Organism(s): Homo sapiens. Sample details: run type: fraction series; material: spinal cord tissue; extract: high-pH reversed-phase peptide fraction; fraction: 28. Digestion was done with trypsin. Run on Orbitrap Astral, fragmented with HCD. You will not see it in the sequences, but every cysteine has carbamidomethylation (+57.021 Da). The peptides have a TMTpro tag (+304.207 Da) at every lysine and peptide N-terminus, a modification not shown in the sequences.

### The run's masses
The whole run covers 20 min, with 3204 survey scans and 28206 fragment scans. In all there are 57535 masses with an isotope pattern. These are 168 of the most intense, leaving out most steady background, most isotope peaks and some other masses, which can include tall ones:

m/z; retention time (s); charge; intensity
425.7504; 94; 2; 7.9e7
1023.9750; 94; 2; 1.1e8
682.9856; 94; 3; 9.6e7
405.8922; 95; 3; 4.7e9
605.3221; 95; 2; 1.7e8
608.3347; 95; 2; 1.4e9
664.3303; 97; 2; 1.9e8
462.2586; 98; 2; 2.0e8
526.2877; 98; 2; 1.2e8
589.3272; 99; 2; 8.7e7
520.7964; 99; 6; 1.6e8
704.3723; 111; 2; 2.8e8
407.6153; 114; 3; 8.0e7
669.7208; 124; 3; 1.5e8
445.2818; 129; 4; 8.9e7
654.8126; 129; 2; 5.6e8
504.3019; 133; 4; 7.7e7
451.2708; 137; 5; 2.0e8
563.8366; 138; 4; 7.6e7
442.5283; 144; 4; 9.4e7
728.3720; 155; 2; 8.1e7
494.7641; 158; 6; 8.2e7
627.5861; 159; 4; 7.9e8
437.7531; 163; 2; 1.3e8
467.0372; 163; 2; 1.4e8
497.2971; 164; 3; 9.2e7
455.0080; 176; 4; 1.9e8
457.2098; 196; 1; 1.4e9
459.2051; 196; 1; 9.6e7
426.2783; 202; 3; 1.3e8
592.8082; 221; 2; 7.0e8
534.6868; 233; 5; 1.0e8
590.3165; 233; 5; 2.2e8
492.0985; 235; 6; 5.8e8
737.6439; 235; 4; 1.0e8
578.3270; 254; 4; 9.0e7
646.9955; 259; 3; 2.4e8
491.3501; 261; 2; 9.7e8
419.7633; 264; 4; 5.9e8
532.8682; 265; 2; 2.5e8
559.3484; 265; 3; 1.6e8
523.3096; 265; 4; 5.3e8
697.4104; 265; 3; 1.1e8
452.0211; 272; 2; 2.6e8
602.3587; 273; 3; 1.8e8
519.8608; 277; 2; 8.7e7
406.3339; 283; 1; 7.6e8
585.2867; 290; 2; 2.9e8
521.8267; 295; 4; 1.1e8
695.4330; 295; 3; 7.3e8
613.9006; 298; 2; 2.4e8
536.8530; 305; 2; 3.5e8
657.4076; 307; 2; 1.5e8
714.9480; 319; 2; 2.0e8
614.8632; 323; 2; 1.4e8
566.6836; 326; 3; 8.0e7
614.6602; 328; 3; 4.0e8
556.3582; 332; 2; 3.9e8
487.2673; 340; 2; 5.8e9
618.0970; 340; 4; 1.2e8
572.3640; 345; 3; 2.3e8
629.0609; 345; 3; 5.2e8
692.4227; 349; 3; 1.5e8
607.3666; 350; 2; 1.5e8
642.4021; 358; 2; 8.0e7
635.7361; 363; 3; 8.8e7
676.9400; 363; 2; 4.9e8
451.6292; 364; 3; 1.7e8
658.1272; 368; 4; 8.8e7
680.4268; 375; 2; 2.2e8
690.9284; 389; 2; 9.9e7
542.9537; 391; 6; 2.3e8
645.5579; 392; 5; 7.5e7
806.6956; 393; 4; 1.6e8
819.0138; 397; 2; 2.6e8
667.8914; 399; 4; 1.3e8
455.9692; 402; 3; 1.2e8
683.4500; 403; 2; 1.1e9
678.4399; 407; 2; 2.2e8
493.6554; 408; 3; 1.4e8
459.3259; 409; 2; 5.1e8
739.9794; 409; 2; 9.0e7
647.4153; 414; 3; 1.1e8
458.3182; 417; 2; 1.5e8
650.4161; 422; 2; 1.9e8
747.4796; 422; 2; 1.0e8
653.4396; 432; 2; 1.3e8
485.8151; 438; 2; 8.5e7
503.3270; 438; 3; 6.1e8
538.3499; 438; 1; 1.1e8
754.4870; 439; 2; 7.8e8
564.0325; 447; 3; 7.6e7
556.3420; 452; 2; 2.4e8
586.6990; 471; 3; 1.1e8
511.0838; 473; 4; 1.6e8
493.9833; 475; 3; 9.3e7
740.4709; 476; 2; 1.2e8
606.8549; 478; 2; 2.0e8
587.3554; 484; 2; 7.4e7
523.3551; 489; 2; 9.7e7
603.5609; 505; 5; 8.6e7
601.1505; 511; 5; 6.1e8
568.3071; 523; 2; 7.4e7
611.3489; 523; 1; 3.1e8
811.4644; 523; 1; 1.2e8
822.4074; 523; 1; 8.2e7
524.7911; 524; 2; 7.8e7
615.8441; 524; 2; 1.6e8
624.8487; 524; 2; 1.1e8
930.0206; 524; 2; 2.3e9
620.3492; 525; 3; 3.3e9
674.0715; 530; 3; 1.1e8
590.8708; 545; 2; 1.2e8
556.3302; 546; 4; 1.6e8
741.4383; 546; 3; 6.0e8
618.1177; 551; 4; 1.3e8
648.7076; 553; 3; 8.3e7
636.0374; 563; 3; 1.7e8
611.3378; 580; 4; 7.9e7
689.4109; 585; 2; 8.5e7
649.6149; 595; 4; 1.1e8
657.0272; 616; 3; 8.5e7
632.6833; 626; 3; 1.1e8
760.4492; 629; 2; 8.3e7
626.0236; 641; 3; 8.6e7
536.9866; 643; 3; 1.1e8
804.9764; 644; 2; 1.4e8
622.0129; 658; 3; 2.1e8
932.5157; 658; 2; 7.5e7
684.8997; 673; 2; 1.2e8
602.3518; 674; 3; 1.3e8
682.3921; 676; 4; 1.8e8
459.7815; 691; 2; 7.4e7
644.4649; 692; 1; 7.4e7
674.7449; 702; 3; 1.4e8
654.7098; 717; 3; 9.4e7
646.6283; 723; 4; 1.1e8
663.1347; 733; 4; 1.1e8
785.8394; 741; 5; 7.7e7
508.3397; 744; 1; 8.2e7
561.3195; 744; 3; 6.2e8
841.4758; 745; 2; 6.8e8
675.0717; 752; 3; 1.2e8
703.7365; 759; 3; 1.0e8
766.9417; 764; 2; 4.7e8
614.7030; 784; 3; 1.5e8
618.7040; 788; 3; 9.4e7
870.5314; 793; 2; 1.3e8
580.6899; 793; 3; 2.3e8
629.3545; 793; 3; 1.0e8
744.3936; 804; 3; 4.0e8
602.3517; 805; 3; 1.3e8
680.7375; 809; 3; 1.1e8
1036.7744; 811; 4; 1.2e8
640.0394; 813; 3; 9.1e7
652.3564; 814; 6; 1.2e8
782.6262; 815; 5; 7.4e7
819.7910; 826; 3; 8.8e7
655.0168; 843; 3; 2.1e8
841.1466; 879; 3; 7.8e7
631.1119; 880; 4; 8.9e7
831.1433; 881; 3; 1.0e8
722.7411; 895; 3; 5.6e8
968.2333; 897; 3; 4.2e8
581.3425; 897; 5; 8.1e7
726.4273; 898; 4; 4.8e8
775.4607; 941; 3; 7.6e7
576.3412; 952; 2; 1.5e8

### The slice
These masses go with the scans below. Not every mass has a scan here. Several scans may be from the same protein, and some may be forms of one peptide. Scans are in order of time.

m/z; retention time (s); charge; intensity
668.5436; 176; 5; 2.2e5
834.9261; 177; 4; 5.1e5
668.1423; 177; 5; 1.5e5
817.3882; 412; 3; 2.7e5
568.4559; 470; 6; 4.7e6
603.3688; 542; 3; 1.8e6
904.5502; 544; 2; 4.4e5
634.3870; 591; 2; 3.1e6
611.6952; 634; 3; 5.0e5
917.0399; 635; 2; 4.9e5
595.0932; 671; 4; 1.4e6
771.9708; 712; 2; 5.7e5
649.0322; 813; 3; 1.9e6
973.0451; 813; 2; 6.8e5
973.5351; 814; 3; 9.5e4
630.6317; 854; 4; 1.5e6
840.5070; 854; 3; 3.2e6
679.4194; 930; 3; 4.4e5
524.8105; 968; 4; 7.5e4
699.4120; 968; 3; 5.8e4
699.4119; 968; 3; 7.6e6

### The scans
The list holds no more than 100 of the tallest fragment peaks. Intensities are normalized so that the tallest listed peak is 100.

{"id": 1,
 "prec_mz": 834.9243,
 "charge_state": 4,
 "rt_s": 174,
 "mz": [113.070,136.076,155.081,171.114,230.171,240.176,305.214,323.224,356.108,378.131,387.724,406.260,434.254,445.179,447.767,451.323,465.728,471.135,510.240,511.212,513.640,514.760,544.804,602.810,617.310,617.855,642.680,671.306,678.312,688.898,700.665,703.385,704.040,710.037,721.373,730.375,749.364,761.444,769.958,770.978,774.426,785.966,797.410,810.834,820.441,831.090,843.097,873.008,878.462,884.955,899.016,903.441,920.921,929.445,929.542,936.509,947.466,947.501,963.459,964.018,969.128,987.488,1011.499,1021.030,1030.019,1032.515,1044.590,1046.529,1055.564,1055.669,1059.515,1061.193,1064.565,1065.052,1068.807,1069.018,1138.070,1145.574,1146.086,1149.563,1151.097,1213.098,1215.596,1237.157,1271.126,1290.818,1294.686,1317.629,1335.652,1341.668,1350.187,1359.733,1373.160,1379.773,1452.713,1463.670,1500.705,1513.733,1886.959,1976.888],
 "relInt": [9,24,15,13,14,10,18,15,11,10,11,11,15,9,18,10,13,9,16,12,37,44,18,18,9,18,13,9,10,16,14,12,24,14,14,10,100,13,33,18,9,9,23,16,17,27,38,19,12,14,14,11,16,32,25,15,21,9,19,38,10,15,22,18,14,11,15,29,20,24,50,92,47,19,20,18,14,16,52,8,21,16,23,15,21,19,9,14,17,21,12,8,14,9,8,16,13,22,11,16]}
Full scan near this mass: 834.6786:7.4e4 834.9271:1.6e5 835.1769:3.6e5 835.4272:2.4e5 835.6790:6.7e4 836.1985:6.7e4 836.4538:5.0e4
Fragment assignments:
451.323 y1 +K
447.767 y5^2
769.958 y8^2 +PKD
513.640 y8^3
899.016 y10^2 +EE
642.680 y11^3 +E
1021.030 y12^2 +D
1064.565 y13^2 +S
710.037 y13^3
1146.086 y14^2 +Y
797.410 y15^3 +V
831.090 y16^3 +T
1294.686 y17^2 +P
434.254 b1 +E
749.364 b4 +GEE
947.466 b6 +PT
1046.529 b7 +V
761.444 y8-17^2
1055.564 y13-18^2
1237.157 y16-18^2
1350.187 y18-18^2
929.445 b6-18
1213.098 b16-18^2
406.260 a1
774.426 int(EPKD)
136.076 Y immonium
305.214 whole tag
Potential peptides:
1) EGEEPTVYSDEEEPKDESARK - almost certain
Protein: Membrane-associated progesterone receptor component 1 (PGRMC1, O00264)

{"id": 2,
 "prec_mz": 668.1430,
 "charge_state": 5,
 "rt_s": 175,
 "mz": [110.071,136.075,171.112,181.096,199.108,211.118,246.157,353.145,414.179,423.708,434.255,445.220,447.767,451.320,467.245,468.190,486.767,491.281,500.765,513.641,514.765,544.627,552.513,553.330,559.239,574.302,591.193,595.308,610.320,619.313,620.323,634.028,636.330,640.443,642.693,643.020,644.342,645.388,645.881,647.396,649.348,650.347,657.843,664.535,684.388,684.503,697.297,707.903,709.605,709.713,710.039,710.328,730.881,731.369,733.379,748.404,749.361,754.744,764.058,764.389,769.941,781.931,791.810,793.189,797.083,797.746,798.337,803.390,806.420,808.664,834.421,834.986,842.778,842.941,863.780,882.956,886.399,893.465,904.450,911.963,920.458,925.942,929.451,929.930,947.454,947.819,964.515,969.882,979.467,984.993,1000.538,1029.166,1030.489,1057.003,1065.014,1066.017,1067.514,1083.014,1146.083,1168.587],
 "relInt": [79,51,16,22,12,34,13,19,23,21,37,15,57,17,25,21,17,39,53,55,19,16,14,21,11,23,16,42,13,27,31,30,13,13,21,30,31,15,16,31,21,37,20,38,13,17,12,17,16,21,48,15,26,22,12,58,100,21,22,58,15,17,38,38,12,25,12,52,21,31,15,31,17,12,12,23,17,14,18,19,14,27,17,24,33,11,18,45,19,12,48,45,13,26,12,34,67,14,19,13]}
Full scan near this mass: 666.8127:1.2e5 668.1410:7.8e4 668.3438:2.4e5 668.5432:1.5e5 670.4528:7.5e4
Same neutral mass as scan 1, in a different charge state and at about the same time. Shared peaks include that scan's b4, b6, y1, y5^2, y8^3, y11^3, y13^3 and y14^2.
Fragment assignments:
451.320 y1 +K
447.767 y5^2
513.641 y8^3 +PKD
642.693 y11^3 +EEE
710.039 y13^3 +SD
1146.083 y14^2 +Y
764.389 y14^3
434.255 b1 +E
491.281 b2 +G
620.323 b3 +E
749.361 b4 +E
947.454 b6 +PT
929.451 b6-18
664.535 prec-18^5
645.388 int(PKD)
136.075 Y immonium
Potential peptides:
1) EGEEPTVYSDEEEPKDESARK - almost certain
Protein: Membrane-associated progesterone receptor component 1 (PGRMC1, O00264)

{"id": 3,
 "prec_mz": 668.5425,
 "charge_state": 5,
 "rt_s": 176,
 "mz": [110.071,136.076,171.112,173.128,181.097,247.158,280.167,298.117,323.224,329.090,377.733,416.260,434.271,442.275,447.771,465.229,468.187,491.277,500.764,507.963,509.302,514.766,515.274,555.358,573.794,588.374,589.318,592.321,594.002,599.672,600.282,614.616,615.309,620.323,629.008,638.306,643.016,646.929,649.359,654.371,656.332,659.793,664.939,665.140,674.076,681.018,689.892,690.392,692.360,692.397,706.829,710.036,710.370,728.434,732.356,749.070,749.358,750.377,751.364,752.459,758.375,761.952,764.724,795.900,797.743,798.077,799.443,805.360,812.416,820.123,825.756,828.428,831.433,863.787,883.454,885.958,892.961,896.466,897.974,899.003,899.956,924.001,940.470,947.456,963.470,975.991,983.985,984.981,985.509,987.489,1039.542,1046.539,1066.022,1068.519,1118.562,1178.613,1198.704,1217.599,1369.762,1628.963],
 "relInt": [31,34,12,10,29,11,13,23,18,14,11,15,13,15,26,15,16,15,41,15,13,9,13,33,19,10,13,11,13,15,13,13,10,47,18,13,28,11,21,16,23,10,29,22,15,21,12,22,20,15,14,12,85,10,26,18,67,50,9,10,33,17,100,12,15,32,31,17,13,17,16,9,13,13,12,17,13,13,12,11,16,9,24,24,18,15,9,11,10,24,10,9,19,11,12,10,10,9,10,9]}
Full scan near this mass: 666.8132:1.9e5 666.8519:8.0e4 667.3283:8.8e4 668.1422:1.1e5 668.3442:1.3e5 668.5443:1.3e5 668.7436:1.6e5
Fragment assignments:
447.771 y5^2
899.003 y10^2
599.672 y10^3
681.018 y12^3 +DE
710.036 y13^3 +S
491.277 b2 +EG
620.323 b3 +E
749.358 b4 +E
947.456 b6 +PT
1046.539 b7 +V
592.321 a3
136.076 Y immonium
710.370 y13^3 13C
Potential peptides:
1) EGEEPTVYSDEEEPKDESARK at M+2 - more likely than not
Protein: Membrane-associated progesterone receptor component 1 (PGRMC1, O00264), if the peptide is right

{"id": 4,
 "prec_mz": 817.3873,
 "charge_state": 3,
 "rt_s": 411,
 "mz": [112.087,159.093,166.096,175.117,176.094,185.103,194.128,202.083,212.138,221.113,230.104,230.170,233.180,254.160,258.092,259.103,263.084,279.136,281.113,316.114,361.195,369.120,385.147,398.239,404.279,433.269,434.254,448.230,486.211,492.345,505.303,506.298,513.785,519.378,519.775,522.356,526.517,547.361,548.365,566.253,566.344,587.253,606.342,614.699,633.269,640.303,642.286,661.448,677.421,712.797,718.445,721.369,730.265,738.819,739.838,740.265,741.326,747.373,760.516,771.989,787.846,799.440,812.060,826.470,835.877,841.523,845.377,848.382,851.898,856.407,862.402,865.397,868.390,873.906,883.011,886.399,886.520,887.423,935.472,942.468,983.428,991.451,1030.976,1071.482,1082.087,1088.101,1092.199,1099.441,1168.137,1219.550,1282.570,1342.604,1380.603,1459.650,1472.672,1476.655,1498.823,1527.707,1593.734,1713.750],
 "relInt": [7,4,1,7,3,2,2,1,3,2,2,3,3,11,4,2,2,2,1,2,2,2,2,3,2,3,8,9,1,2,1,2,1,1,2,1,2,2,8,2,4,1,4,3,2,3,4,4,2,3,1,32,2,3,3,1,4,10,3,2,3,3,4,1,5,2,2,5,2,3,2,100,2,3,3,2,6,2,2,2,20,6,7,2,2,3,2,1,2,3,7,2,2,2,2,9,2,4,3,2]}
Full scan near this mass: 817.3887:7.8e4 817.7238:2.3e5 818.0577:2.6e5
Fragment assignments:
175.117 y1 +R
361.195 y2 +W
448.230 y3 +S
747.373 y6 +AVE
862.402 y7 +N(deam)
991.451 y8 +E
1219.550 y10 +EV
1476.655 y12 +PC
738.819 y12^2
865.397 y14^2 +PR
434.254 b1 +E
505.303 b2 +A
606.342 b3 +T
721.369 b4 +D
845.377 y7-17
856.407 y14-18^2
254.160 int(PR)
258.092 int(PC)
316.114 int(EN(deam)A)
730.265 int(PCEVEN(deam))
112.087 R-17 immonium
159.093 W immonium
Potential peptides:
1) EATDPRPCEVEN(deam)AVESWR - highly likely
Protein: F-actin-capping protein subunit alpha-2 (CAPZA2, P47755)

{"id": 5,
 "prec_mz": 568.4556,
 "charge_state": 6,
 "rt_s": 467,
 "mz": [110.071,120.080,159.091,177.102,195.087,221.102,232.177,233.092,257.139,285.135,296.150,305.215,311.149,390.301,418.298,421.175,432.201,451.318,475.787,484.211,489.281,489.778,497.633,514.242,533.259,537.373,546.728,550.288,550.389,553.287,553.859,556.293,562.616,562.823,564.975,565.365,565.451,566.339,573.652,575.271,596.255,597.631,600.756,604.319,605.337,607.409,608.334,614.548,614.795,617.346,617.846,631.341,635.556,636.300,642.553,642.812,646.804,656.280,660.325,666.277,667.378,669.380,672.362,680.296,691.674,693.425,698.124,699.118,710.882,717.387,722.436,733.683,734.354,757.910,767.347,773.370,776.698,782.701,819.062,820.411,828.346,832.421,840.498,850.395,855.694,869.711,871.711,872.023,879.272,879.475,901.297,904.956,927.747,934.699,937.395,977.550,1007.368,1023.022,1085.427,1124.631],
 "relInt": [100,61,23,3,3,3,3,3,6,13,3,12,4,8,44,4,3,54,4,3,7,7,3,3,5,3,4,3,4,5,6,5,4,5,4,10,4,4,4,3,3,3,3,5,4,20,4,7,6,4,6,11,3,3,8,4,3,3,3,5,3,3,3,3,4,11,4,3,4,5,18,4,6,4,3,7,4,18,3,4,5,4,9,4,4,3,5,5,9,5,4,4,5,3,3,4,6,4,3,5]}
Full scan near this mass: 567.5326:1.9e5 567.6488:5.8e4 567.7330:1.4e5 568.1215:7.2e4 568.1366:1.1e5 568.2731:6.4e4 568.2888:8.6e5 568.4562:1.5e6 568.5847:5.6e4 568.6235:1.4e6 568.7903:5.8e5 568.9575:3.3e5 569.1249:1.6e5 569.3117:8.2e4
Fragment assignments:
451.318 y1 +K
550.389 y2 +V
607.409 y3 +G
722.436 y4 +D
418.298 b1 +L
565.365 b2 +F
693.425 b3 +Q
840.498 b4 +F
977.550 b5 +H
489.281 b5^2
1124.631 b6 +F
631.341 b7^2 +H
691.674 b14^3
782.701 b17^3 +GSE
390.301 a1
537.373 a2
565.451 prec-17^6
195.087 int(HG)
257.139 int(FH-28)
285.135 int(FH)
432.201 int(FHF)
110.071 H immonium
120.080 F immonium
159.091 W immonium
305.215 whole tag
489.778 b5^2 13C
Potential peptides:
1) LFQFHFHWGSTNEHGSEHTVDGVK at M+1 - almost certain
Protein: Carbonic anhydrase 1 (CA1, P00915)

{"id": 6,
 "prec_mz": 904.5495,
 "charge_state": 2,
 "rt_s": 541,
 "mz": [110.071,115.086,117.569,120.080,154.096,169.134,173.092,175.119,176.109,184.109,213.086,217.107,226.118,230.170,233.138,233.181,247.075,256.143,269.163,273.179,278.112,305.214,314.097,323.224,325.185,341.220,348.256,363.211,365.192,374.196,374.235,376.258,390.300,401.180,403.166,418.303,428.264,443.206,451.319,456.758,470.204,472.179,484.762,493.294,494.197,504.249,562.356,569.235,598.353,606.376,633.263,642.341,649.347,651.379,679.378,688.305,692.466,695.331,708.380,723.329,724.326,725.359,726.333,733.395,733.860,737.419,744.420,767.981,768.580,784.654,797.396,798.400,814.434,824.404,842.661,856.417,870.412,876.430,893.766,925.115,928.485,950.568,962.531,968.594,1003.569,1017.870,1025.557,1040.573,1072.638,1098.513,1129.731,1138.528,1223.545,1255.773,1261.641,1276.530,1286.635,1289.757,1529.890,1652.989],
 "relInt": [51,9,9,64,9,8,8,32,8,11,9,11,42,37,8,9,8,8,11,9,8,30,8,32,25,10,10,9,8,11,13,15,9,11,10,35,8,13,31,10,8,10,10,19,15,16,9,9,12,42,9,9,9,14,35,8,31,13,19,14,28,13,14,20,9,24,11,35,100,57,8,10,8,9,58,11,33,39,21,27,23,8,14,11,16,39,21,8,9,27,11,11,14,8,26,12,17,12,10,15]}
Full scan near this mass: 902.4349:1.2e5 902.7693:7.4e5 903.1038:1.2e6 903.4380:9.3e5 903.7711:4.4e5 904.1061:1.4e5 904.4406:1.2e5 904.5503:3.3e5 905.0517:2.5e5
Fragment assignments:
451.319 y1 +K
692.466 y3 +IQ
1129.731 y7
1289.757 y8 +C
418.303 b1 +I
679.378 b3 +TC
1003.569 b6 +PQV
562.356 y2-17
390.300 a1
651.379 a3
305.214 whole tag
Potential peptides:
1) ITCPQVLIQK - highly likely
Protein: E3 ubiquitin-protein ligase UBR1 (UBR1, Q8IWV7)

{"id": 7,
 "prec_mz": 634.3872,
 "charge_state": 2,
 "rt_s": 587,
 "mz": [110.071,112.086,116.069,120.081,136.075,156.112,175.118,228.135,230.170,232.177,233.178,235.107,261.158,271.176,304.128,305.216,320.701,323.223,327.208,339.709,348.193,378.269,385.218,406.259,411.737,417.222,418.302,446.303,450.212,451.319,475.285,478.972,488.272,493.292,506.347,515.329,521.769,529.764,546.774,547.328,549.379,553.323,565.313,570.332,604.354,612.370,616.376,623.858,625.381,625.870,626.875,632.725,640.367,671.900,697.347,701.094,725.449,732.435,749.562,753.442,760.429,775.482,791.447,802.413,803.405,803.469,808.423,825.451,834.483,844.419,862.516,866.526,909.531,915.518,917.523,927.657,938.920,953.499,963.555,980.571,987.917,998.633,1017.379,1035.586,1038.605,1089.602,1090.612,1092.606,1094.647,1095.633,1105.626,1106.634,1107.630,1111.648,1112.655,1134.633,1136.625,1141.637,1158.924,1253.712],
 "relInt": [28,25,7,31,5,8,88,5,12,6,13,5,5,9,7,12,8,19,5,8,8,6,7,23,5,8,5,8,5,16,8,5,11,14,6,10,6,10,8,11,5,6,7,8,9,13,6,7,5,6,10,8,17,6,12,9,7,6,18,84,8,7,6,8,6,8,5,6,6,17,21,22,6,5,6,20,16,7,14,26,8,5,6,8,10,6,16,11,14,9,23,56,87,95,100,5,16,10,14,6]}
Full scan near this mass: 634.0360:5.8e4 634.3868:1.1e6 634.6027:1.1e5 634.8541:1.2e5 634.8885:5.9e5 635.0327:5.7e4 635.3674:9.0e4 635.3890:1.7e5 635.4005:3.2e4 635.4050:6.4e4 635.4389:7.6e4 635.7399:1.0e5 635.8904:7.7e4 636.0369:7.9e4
Fragment assignments:
175.118 y1 +R
515.329 y4 +LNL
775.482 y6 +FL
862.516 y7 +S
406.259 b1 +T
493.292 b2 +S
640.367 b3 +F
753.442 b4 +L
866.526 b5 +L
980.571 b6 +N
271.176 y2-17
385.218 y3-17
475.285 b2-18
963.555 b6-17
378.269 a1
612.370 a3
725.449 a4
625.381 prec-18^2
625.870 prec-17^2
348.193 int(SFL)
112.086 R-17 immonium
120.081 F immonium
305.216 whole tag
Potential peptides:
1) TSFLLNLR - almost certain
Protein: Unconventional myosin-Ic (MYO1C, O00159)

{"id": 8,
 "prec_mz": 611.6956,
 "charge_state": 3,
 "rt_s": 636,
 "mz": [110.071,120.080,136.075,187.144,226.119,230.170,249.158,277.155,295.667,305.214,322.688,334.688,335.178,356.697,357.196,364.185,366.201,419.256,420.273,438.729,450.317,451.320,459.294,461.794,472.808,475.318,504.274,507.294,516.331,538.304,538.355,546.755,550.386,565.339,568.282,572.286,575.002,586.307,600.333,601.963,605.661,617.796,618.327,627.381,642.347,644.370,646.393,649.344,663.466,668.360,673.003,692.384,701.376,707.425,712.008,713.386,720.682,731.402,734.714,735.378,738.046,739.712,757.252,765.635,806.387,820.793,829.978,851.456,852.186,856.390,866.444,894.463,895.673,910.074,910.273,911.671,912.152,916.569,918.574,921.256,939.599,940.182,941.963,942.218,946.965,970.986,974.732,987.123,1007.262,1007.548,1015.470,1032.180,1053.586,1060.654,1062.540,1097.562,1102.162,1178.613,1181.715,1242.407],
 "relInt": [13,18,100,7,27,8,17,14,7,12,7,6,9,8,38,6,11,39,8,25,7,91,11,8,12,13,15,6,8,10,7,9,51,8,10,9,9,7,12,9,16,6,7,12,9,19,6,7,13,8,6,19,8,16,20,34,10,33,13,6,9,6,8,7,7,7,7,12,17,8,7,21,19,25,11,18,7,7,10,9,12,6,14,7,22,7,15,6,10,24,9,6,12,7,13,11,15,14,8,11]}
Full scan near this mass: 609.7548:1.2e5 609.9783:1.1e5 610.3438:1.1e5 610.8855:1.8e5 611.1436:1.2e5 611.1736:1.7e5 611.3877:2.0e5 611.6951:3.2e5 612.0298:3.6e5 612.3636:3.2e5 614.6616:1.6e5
Fragment assignments:
451.320 y1 +K
550.386 y2 +V
663.466 y3 +L
419.256 b1 +N
644.370 b3 +PQ
731.402 b4 +S
894.463 b5 +Y
1007.548 b6 +L
461.794 y5-17^2
713.386 b4-18
364.185 int(SYL)
136.075 Y immonium
305.214 whole tag
Potential peptides:
1) NPQSYLYLVK - almost certain
Protein: Unconventional myosin-Ic (MYO1C, O00159)

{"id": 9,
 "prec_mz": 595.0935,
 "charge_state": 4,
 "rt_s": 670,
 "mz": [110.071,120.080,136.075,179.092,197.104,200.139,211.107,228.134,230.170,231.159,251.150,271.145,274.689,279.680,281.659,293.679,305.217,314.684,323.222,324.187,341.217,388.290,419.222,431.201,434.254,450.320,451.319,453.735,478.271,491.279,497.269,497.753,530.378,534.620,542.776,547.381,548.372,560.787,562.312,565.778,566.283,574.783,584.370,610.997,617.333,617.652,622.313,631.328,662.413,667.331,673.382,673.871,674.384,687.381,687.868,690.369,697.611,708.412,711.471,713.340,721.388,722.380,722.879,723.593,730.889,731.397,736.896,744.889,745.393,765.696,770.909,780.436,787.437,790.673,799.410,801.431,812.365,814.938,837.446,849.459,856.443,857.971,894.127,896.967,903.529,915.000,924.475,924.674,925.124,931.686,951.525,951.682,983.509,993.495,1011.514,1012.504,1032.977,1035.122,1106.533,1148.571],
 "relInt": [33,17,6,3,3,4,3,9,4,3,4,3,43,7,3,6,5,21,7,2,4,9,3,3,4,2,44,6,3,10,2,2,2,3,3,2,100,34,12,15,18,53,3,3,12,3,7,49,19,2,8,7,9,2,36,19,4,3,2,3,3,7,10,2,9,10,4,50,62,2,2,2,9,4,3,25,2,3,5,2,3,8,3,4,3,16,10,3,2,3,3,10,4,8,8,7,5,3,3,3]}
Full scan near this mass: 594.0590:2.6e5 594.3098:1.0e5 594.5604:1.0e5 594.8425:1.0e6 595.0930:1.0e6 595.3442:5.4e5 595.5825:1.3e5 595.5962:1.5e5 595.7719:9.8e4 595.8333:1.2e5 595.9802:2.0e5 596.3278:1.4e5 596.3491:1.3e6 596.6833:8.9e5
Fragment assignments:
451.319 y1 +K
548.372 y2 +P
274.689 y2^2
662.413 y3 +N
434.254 b1 +E
491.279 b2 +G
562.312 b3 +A
690.369 b4 +Q
837.446 b5 +F
924.475 b6 +S
1011.514 b7 +S
1148.571 b8 +H
574.783 b8^2
631.328 b9^2 +L
687.868 b10^2 +I
744.889 b11^2 +N
801.431 b12^2 +L
857.971 b13^2 +L
915.000 b14^2 +N
993.495 b7-18
565.778 b8-18^2
622.313 b9-18^2
849.459 b13-17^2
983.509 a7
200.139 int(IN-28)
228.134 int(IN)
251.150 int(HL)
341.217 int(LIN)
110.071 H immonium
120.080 F immonium
566.283 b8-18^2 13C
745.393 b11^2 13C
Potential peptides:
1) EGAQFSSHLINLLNPK at M+1 - almost certain
Protein: Phospholipase A-2-activating protein (PLAA, Q9Y263)

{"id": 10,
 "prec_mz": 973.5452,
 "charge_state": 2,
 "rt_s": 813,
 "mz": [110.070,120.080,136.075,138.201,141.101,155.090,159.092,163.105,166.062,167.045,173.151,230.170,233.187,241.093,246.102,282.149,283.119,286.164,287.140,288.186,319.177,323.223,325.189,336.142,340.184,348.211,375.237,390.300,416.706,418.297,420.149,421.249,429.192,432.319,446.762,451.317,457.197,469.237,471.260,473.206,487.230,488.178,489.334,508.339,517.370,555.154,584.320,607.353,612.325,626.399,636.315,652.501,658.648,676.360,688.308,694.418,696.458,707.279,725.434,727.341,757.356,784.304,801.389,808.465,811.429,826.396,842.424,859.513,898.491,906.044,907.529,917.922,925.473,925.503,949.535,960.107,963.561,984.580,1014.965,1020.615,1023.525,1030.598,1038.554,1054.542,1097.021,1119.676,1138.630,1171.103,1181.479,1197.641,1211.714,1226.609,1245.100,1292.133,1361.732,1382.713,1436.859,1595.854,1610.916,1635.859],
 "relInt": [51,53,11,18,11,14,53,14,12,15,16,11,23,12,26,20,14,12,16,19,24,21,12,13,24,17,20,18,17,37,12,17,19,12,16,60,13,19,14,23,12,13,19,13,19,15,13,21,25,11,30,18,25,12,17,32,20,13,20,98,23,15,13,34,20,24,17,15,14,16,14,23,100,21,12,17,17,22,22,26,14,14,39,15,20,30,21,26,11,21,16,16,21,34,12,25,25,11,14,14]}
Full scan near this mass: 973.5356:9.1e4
Fragment assignments:
451.317 y1 +K
508.339 y2 +G
694.418 y3 +W
808.465 y4 +N
907.529 y5 +V
1020.615 y6 +L
1119.676 y7 +V
727.341 b3 +CFD
826.396 b4 +V
925.473 b5 +V
1038.554 b6 +L
584.320 a2
120.080 F immonium
159.092 W immonium
Potential peptides:
1) CFDVVLVNWGK at M+1 - almost certain
Protein: Katanin p80 WD40 repeat-containing subunit B1 (KATNB1, Q9BVA0)

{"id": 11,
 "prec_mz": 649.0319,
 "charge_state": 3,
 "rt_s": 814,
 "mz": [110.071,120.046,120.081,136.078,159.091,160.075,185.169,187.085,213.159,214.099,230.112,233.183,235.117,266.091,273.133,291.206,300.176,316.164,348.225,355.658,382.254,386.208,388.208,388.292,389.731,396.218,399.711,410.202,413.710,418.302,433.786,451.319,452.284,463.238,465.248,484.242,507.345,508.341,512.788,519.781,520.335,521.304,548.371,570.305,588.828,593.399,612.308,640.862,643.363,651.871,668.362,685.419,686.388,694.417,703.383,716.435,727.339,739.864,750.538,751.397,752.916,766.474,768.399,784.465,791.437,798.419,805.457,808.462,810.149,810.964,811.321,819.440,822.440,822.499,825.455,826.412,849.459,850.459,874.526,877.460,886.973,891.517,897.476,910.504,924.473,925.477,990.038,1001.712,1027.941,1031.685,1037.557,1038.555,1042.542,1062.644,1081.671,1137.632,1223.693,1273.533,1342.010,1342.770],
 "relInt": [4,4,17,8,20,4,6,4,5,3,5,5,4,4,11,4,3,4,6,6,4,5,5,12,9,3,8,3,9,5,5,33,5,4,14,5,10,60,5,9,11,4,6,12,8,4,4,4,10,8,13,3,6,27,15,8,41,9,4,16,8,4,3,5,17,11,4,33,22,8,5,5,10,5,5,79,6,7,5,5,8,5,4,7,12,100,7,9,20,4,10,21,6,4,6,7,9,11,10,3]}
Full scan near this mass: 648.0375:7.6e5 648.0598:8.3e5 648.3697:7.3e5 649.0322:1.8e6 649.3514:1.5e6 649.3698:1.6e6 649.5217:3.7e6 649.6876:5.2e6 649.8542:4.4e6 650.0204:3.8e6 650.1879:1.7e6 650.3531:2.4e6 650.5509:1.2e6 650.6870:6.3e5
Fragment assignments:
451.319 y1 +K
508.341 y2 +G
694.417 y3 +W
808.462 y4 +N
465.248 b1 +C
612.308 b2 +F
727.339 b3 +D
826.412 b4 +V
925.477 b5 +V
1038.555 b6 +L
1137.632 b7 +V
791.437 y4-17
396.218 y4-17^2
897.476 a5
643.363 prec-17^3
213.159 int(VL)
120.081 F immonium
159.091 W immonium
Potential peptides:
1) CFDVVLVNWGK - almost certain
Protein: Katanin p80 WD40 repeat-containing subunit B1 (KATNB1, Q9BVA0)

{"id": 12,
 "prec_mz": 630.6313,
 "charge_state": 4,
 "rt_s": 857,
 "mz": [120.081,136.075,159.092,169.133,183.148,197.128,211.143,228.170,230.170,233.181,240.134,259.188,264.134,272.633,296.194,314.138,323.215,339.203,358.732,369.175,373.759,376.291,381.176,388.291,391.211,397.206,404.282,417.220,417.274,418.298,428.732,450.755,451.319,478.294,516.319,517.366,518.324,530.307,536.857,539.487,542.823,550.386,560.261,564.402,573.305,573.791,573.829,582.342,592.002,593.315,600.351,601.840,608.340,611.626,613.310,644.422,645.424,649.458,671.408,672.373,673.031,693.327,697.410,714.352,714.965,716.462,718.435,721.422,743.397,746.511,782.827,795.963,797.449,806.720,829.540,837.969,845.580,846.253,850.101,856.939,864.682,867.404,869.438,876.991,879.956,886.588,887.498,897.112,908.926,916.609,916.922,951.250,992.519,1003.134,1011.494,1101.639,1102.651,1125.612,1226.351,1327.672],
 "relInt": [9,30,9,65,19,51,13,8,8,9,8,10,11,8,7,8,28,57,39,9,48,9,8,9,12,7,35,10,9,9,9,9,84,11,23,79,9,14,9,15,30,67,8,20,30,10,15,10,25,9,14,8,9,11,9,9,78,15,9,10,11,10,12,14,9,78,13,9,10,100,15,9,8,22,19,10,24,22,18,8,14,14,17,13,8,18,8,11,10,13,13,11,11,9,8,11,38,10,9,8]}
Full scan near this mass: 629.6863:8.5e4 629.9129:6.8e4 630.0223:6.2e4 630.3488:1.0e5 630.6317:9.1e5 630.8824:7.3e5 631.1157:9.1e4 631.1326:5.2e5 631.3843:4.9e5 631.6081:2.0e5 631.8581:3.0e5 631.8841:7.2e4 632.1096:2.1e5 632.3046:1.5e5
Fragment assignments:
451.319 y1 +K
550.386 y2 +V
649.458 y3 +V
746.511 y4 +P
373.759 y4^2
845.580 y5 +V
916.609 y6 +A
404.282 b1 +V
517.366 b2 +L
645.424 b3 +Q
716.462 b4 +A
829.540 b5 +L
1102.651 b8 +GSE
376.291 a1
296.194 int(VPV)
339.203 int(PIQ)
573.305 int(PIQYA)
672.373 int(PIQYAV)
136.075 Y immonium
Potential peptides:
1) VLQALGSEPIQYAVPVVK - almost certain
Protein: Unconventional myosin-Ic (MYO1C, O00159)

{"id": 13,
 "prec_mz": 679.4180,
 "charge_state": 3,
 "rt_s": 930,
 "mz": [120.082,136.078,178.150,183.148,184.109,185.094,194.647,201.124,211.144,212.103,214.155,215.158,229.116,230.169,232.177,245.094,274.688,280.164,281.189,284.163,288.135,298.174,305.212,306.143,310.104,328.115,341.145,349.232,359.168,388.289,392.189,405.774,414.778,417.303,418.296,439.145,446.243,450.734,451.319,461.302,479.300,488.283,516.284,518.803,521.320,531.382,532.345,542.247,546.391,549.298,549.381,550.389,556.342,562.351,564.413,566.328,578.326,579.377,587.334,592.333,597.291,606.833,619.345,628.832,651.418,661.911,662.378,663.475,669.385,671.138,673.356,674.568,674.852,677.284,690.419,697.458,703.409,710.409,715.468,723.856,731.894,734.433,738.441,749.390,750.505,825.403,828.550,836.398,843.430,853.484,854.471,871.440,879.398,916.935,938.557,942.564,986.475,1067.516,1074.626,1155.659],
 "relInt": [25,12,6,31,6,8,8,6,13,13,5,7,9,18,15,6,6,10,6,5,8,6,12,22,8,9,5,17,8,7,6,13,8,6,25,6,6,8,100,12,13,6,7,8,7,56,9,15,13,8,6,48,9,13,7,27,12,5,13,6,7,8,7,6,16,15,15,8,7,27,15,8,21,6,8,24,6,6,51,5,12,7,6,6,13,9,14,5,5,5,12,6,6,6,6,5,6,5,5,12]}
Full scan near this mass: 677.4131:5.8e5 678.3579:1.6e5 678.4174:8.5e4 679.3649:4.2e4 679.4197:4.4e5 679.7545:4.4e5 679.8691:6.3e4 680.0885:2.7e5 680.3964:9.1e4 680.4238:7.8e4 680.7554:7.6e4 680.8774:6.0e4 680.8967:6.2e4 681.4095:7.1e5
Fragment assignments:
451.319 y1 +K
550.389 y2 +V
663.475 y3 +L
750.505 y4 +S
418.296 b1 +I
531.382 b2 +L
715.468 b4 +PS
828.550 b5 +L
697.458 b4-18
1155.659 b8-18
280.164 int(LPS-18)
298.174 int(LPS)
542.247 int(PSLED)
305.212 whole tag
Potential peptides:
1) ILPSLEDTLSLVK - almost certain
Protein: tRNA-dihydrouridine(20) synthase [NAD(P)+]-like (DUS2, Q9NX74)

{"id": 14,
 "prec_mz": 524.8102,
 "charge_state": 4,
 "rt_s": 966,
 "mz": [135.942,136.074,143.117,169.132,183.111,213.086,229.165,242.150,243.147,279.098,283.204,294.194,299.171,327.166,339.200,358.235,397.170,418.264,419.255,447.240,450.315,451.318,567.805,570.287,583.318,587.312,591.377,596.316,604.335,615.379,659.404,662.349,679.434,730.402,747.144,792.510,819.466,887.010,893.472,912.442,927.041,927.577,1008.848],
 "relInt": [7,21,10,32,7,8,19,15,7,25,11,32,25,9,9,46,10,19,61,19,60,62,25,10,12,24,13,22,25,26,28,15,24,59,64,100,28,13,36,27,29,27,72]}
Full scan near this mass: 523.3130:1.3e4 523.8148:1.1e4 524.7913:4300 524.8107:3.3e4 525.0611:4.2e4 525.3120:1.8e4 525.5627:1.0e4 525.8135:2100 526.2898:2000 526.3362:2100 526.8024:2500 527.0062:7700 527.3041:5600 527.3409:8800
Fragment assignments:
451.318 y1 +K
679.434 y3 +DL
792.510 y4 +L
419.255 b1 +N
615.379 b3 +PV
730.402 b4 +D
893.472 b5 +Y
299.171 int(IQG)
136.074 Y immonium
Potential peptides:
1) NPVDYIQGLLDLK - almost certain
Protein: Cullin-3 (CUL3, Q13618)

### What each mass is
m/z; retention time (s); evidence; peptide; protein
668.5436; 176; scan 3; EGEEPTVYSDEEEPKDESARK at M+2 (uncertain); PGRMC1, if the peptide is right
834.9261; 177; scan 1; EGEEPTVYSDEEEPKDESARK; PGRMC1
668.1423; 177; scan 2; EGEEPTVYSDEEEPKDESARK; PGRMC1
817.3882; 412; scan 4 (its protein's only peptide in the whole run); EATDPRPCEVEN(deam)AVESWR; CAPZA2 (rests on one peptide)
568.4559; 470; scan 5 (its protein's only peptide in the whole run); LFQFHFHWGSTNEHGSEHTVDGVK at M+1; CA1 (rests on one peptide)
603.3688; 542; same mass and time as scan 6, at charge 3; ITCPQVLIQK; UBR1
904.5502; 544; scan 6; ITCPQVLIQK; UBR1
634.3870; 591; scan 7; TSFLLNLR; MYO1C
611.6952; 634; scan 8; NPQSYLYLVK; MYO1C
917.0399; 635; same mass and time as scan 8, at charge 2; NPQSYLYLVK; MYO1C
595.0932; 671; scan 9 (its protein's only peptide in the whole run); EGAQFSSHLINLLNPK at M+1; PLAA (rests on one peptide)
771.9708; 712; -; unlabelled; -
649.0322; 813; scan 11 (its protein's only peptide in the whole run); CFDVVLVNWGK; KATNB1 (rests on one peptide)
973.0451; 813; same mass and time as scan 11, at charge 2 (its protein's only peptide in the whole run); CFDVVLVNWGK; KATNB1 (rests on one peptide)
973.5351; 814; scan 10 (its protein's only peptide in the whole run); CFDVVLVNWGK at M+1; KATNB1 (rests on one peptide)
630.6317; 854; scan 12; VLQALGSEPIQYAVPVVK; MYO1C
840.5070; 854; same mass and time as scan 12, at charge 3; VLQALGSEPIQYAVPVVK; MYO1C
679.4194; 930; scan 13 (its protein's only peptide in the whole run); ILPSLEDTLSLVK; DUS2 (rests on one peptide)
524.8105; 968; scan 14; NPVDYIQGLLDLK; CUL3
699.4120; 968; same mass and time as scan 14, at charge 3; NPVDYIQGLLDLK; CUL3
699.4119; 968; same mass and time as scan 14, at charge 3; NPVDYIQGLLDLK; CUL3

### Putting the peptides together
- Scans 7, 8 and 12: 3 peptides of Unconventional myosin-Ic (MYO1C, O00159). These scans cover residues 260-269, 814-821 and 910-927 of its 1063 residues.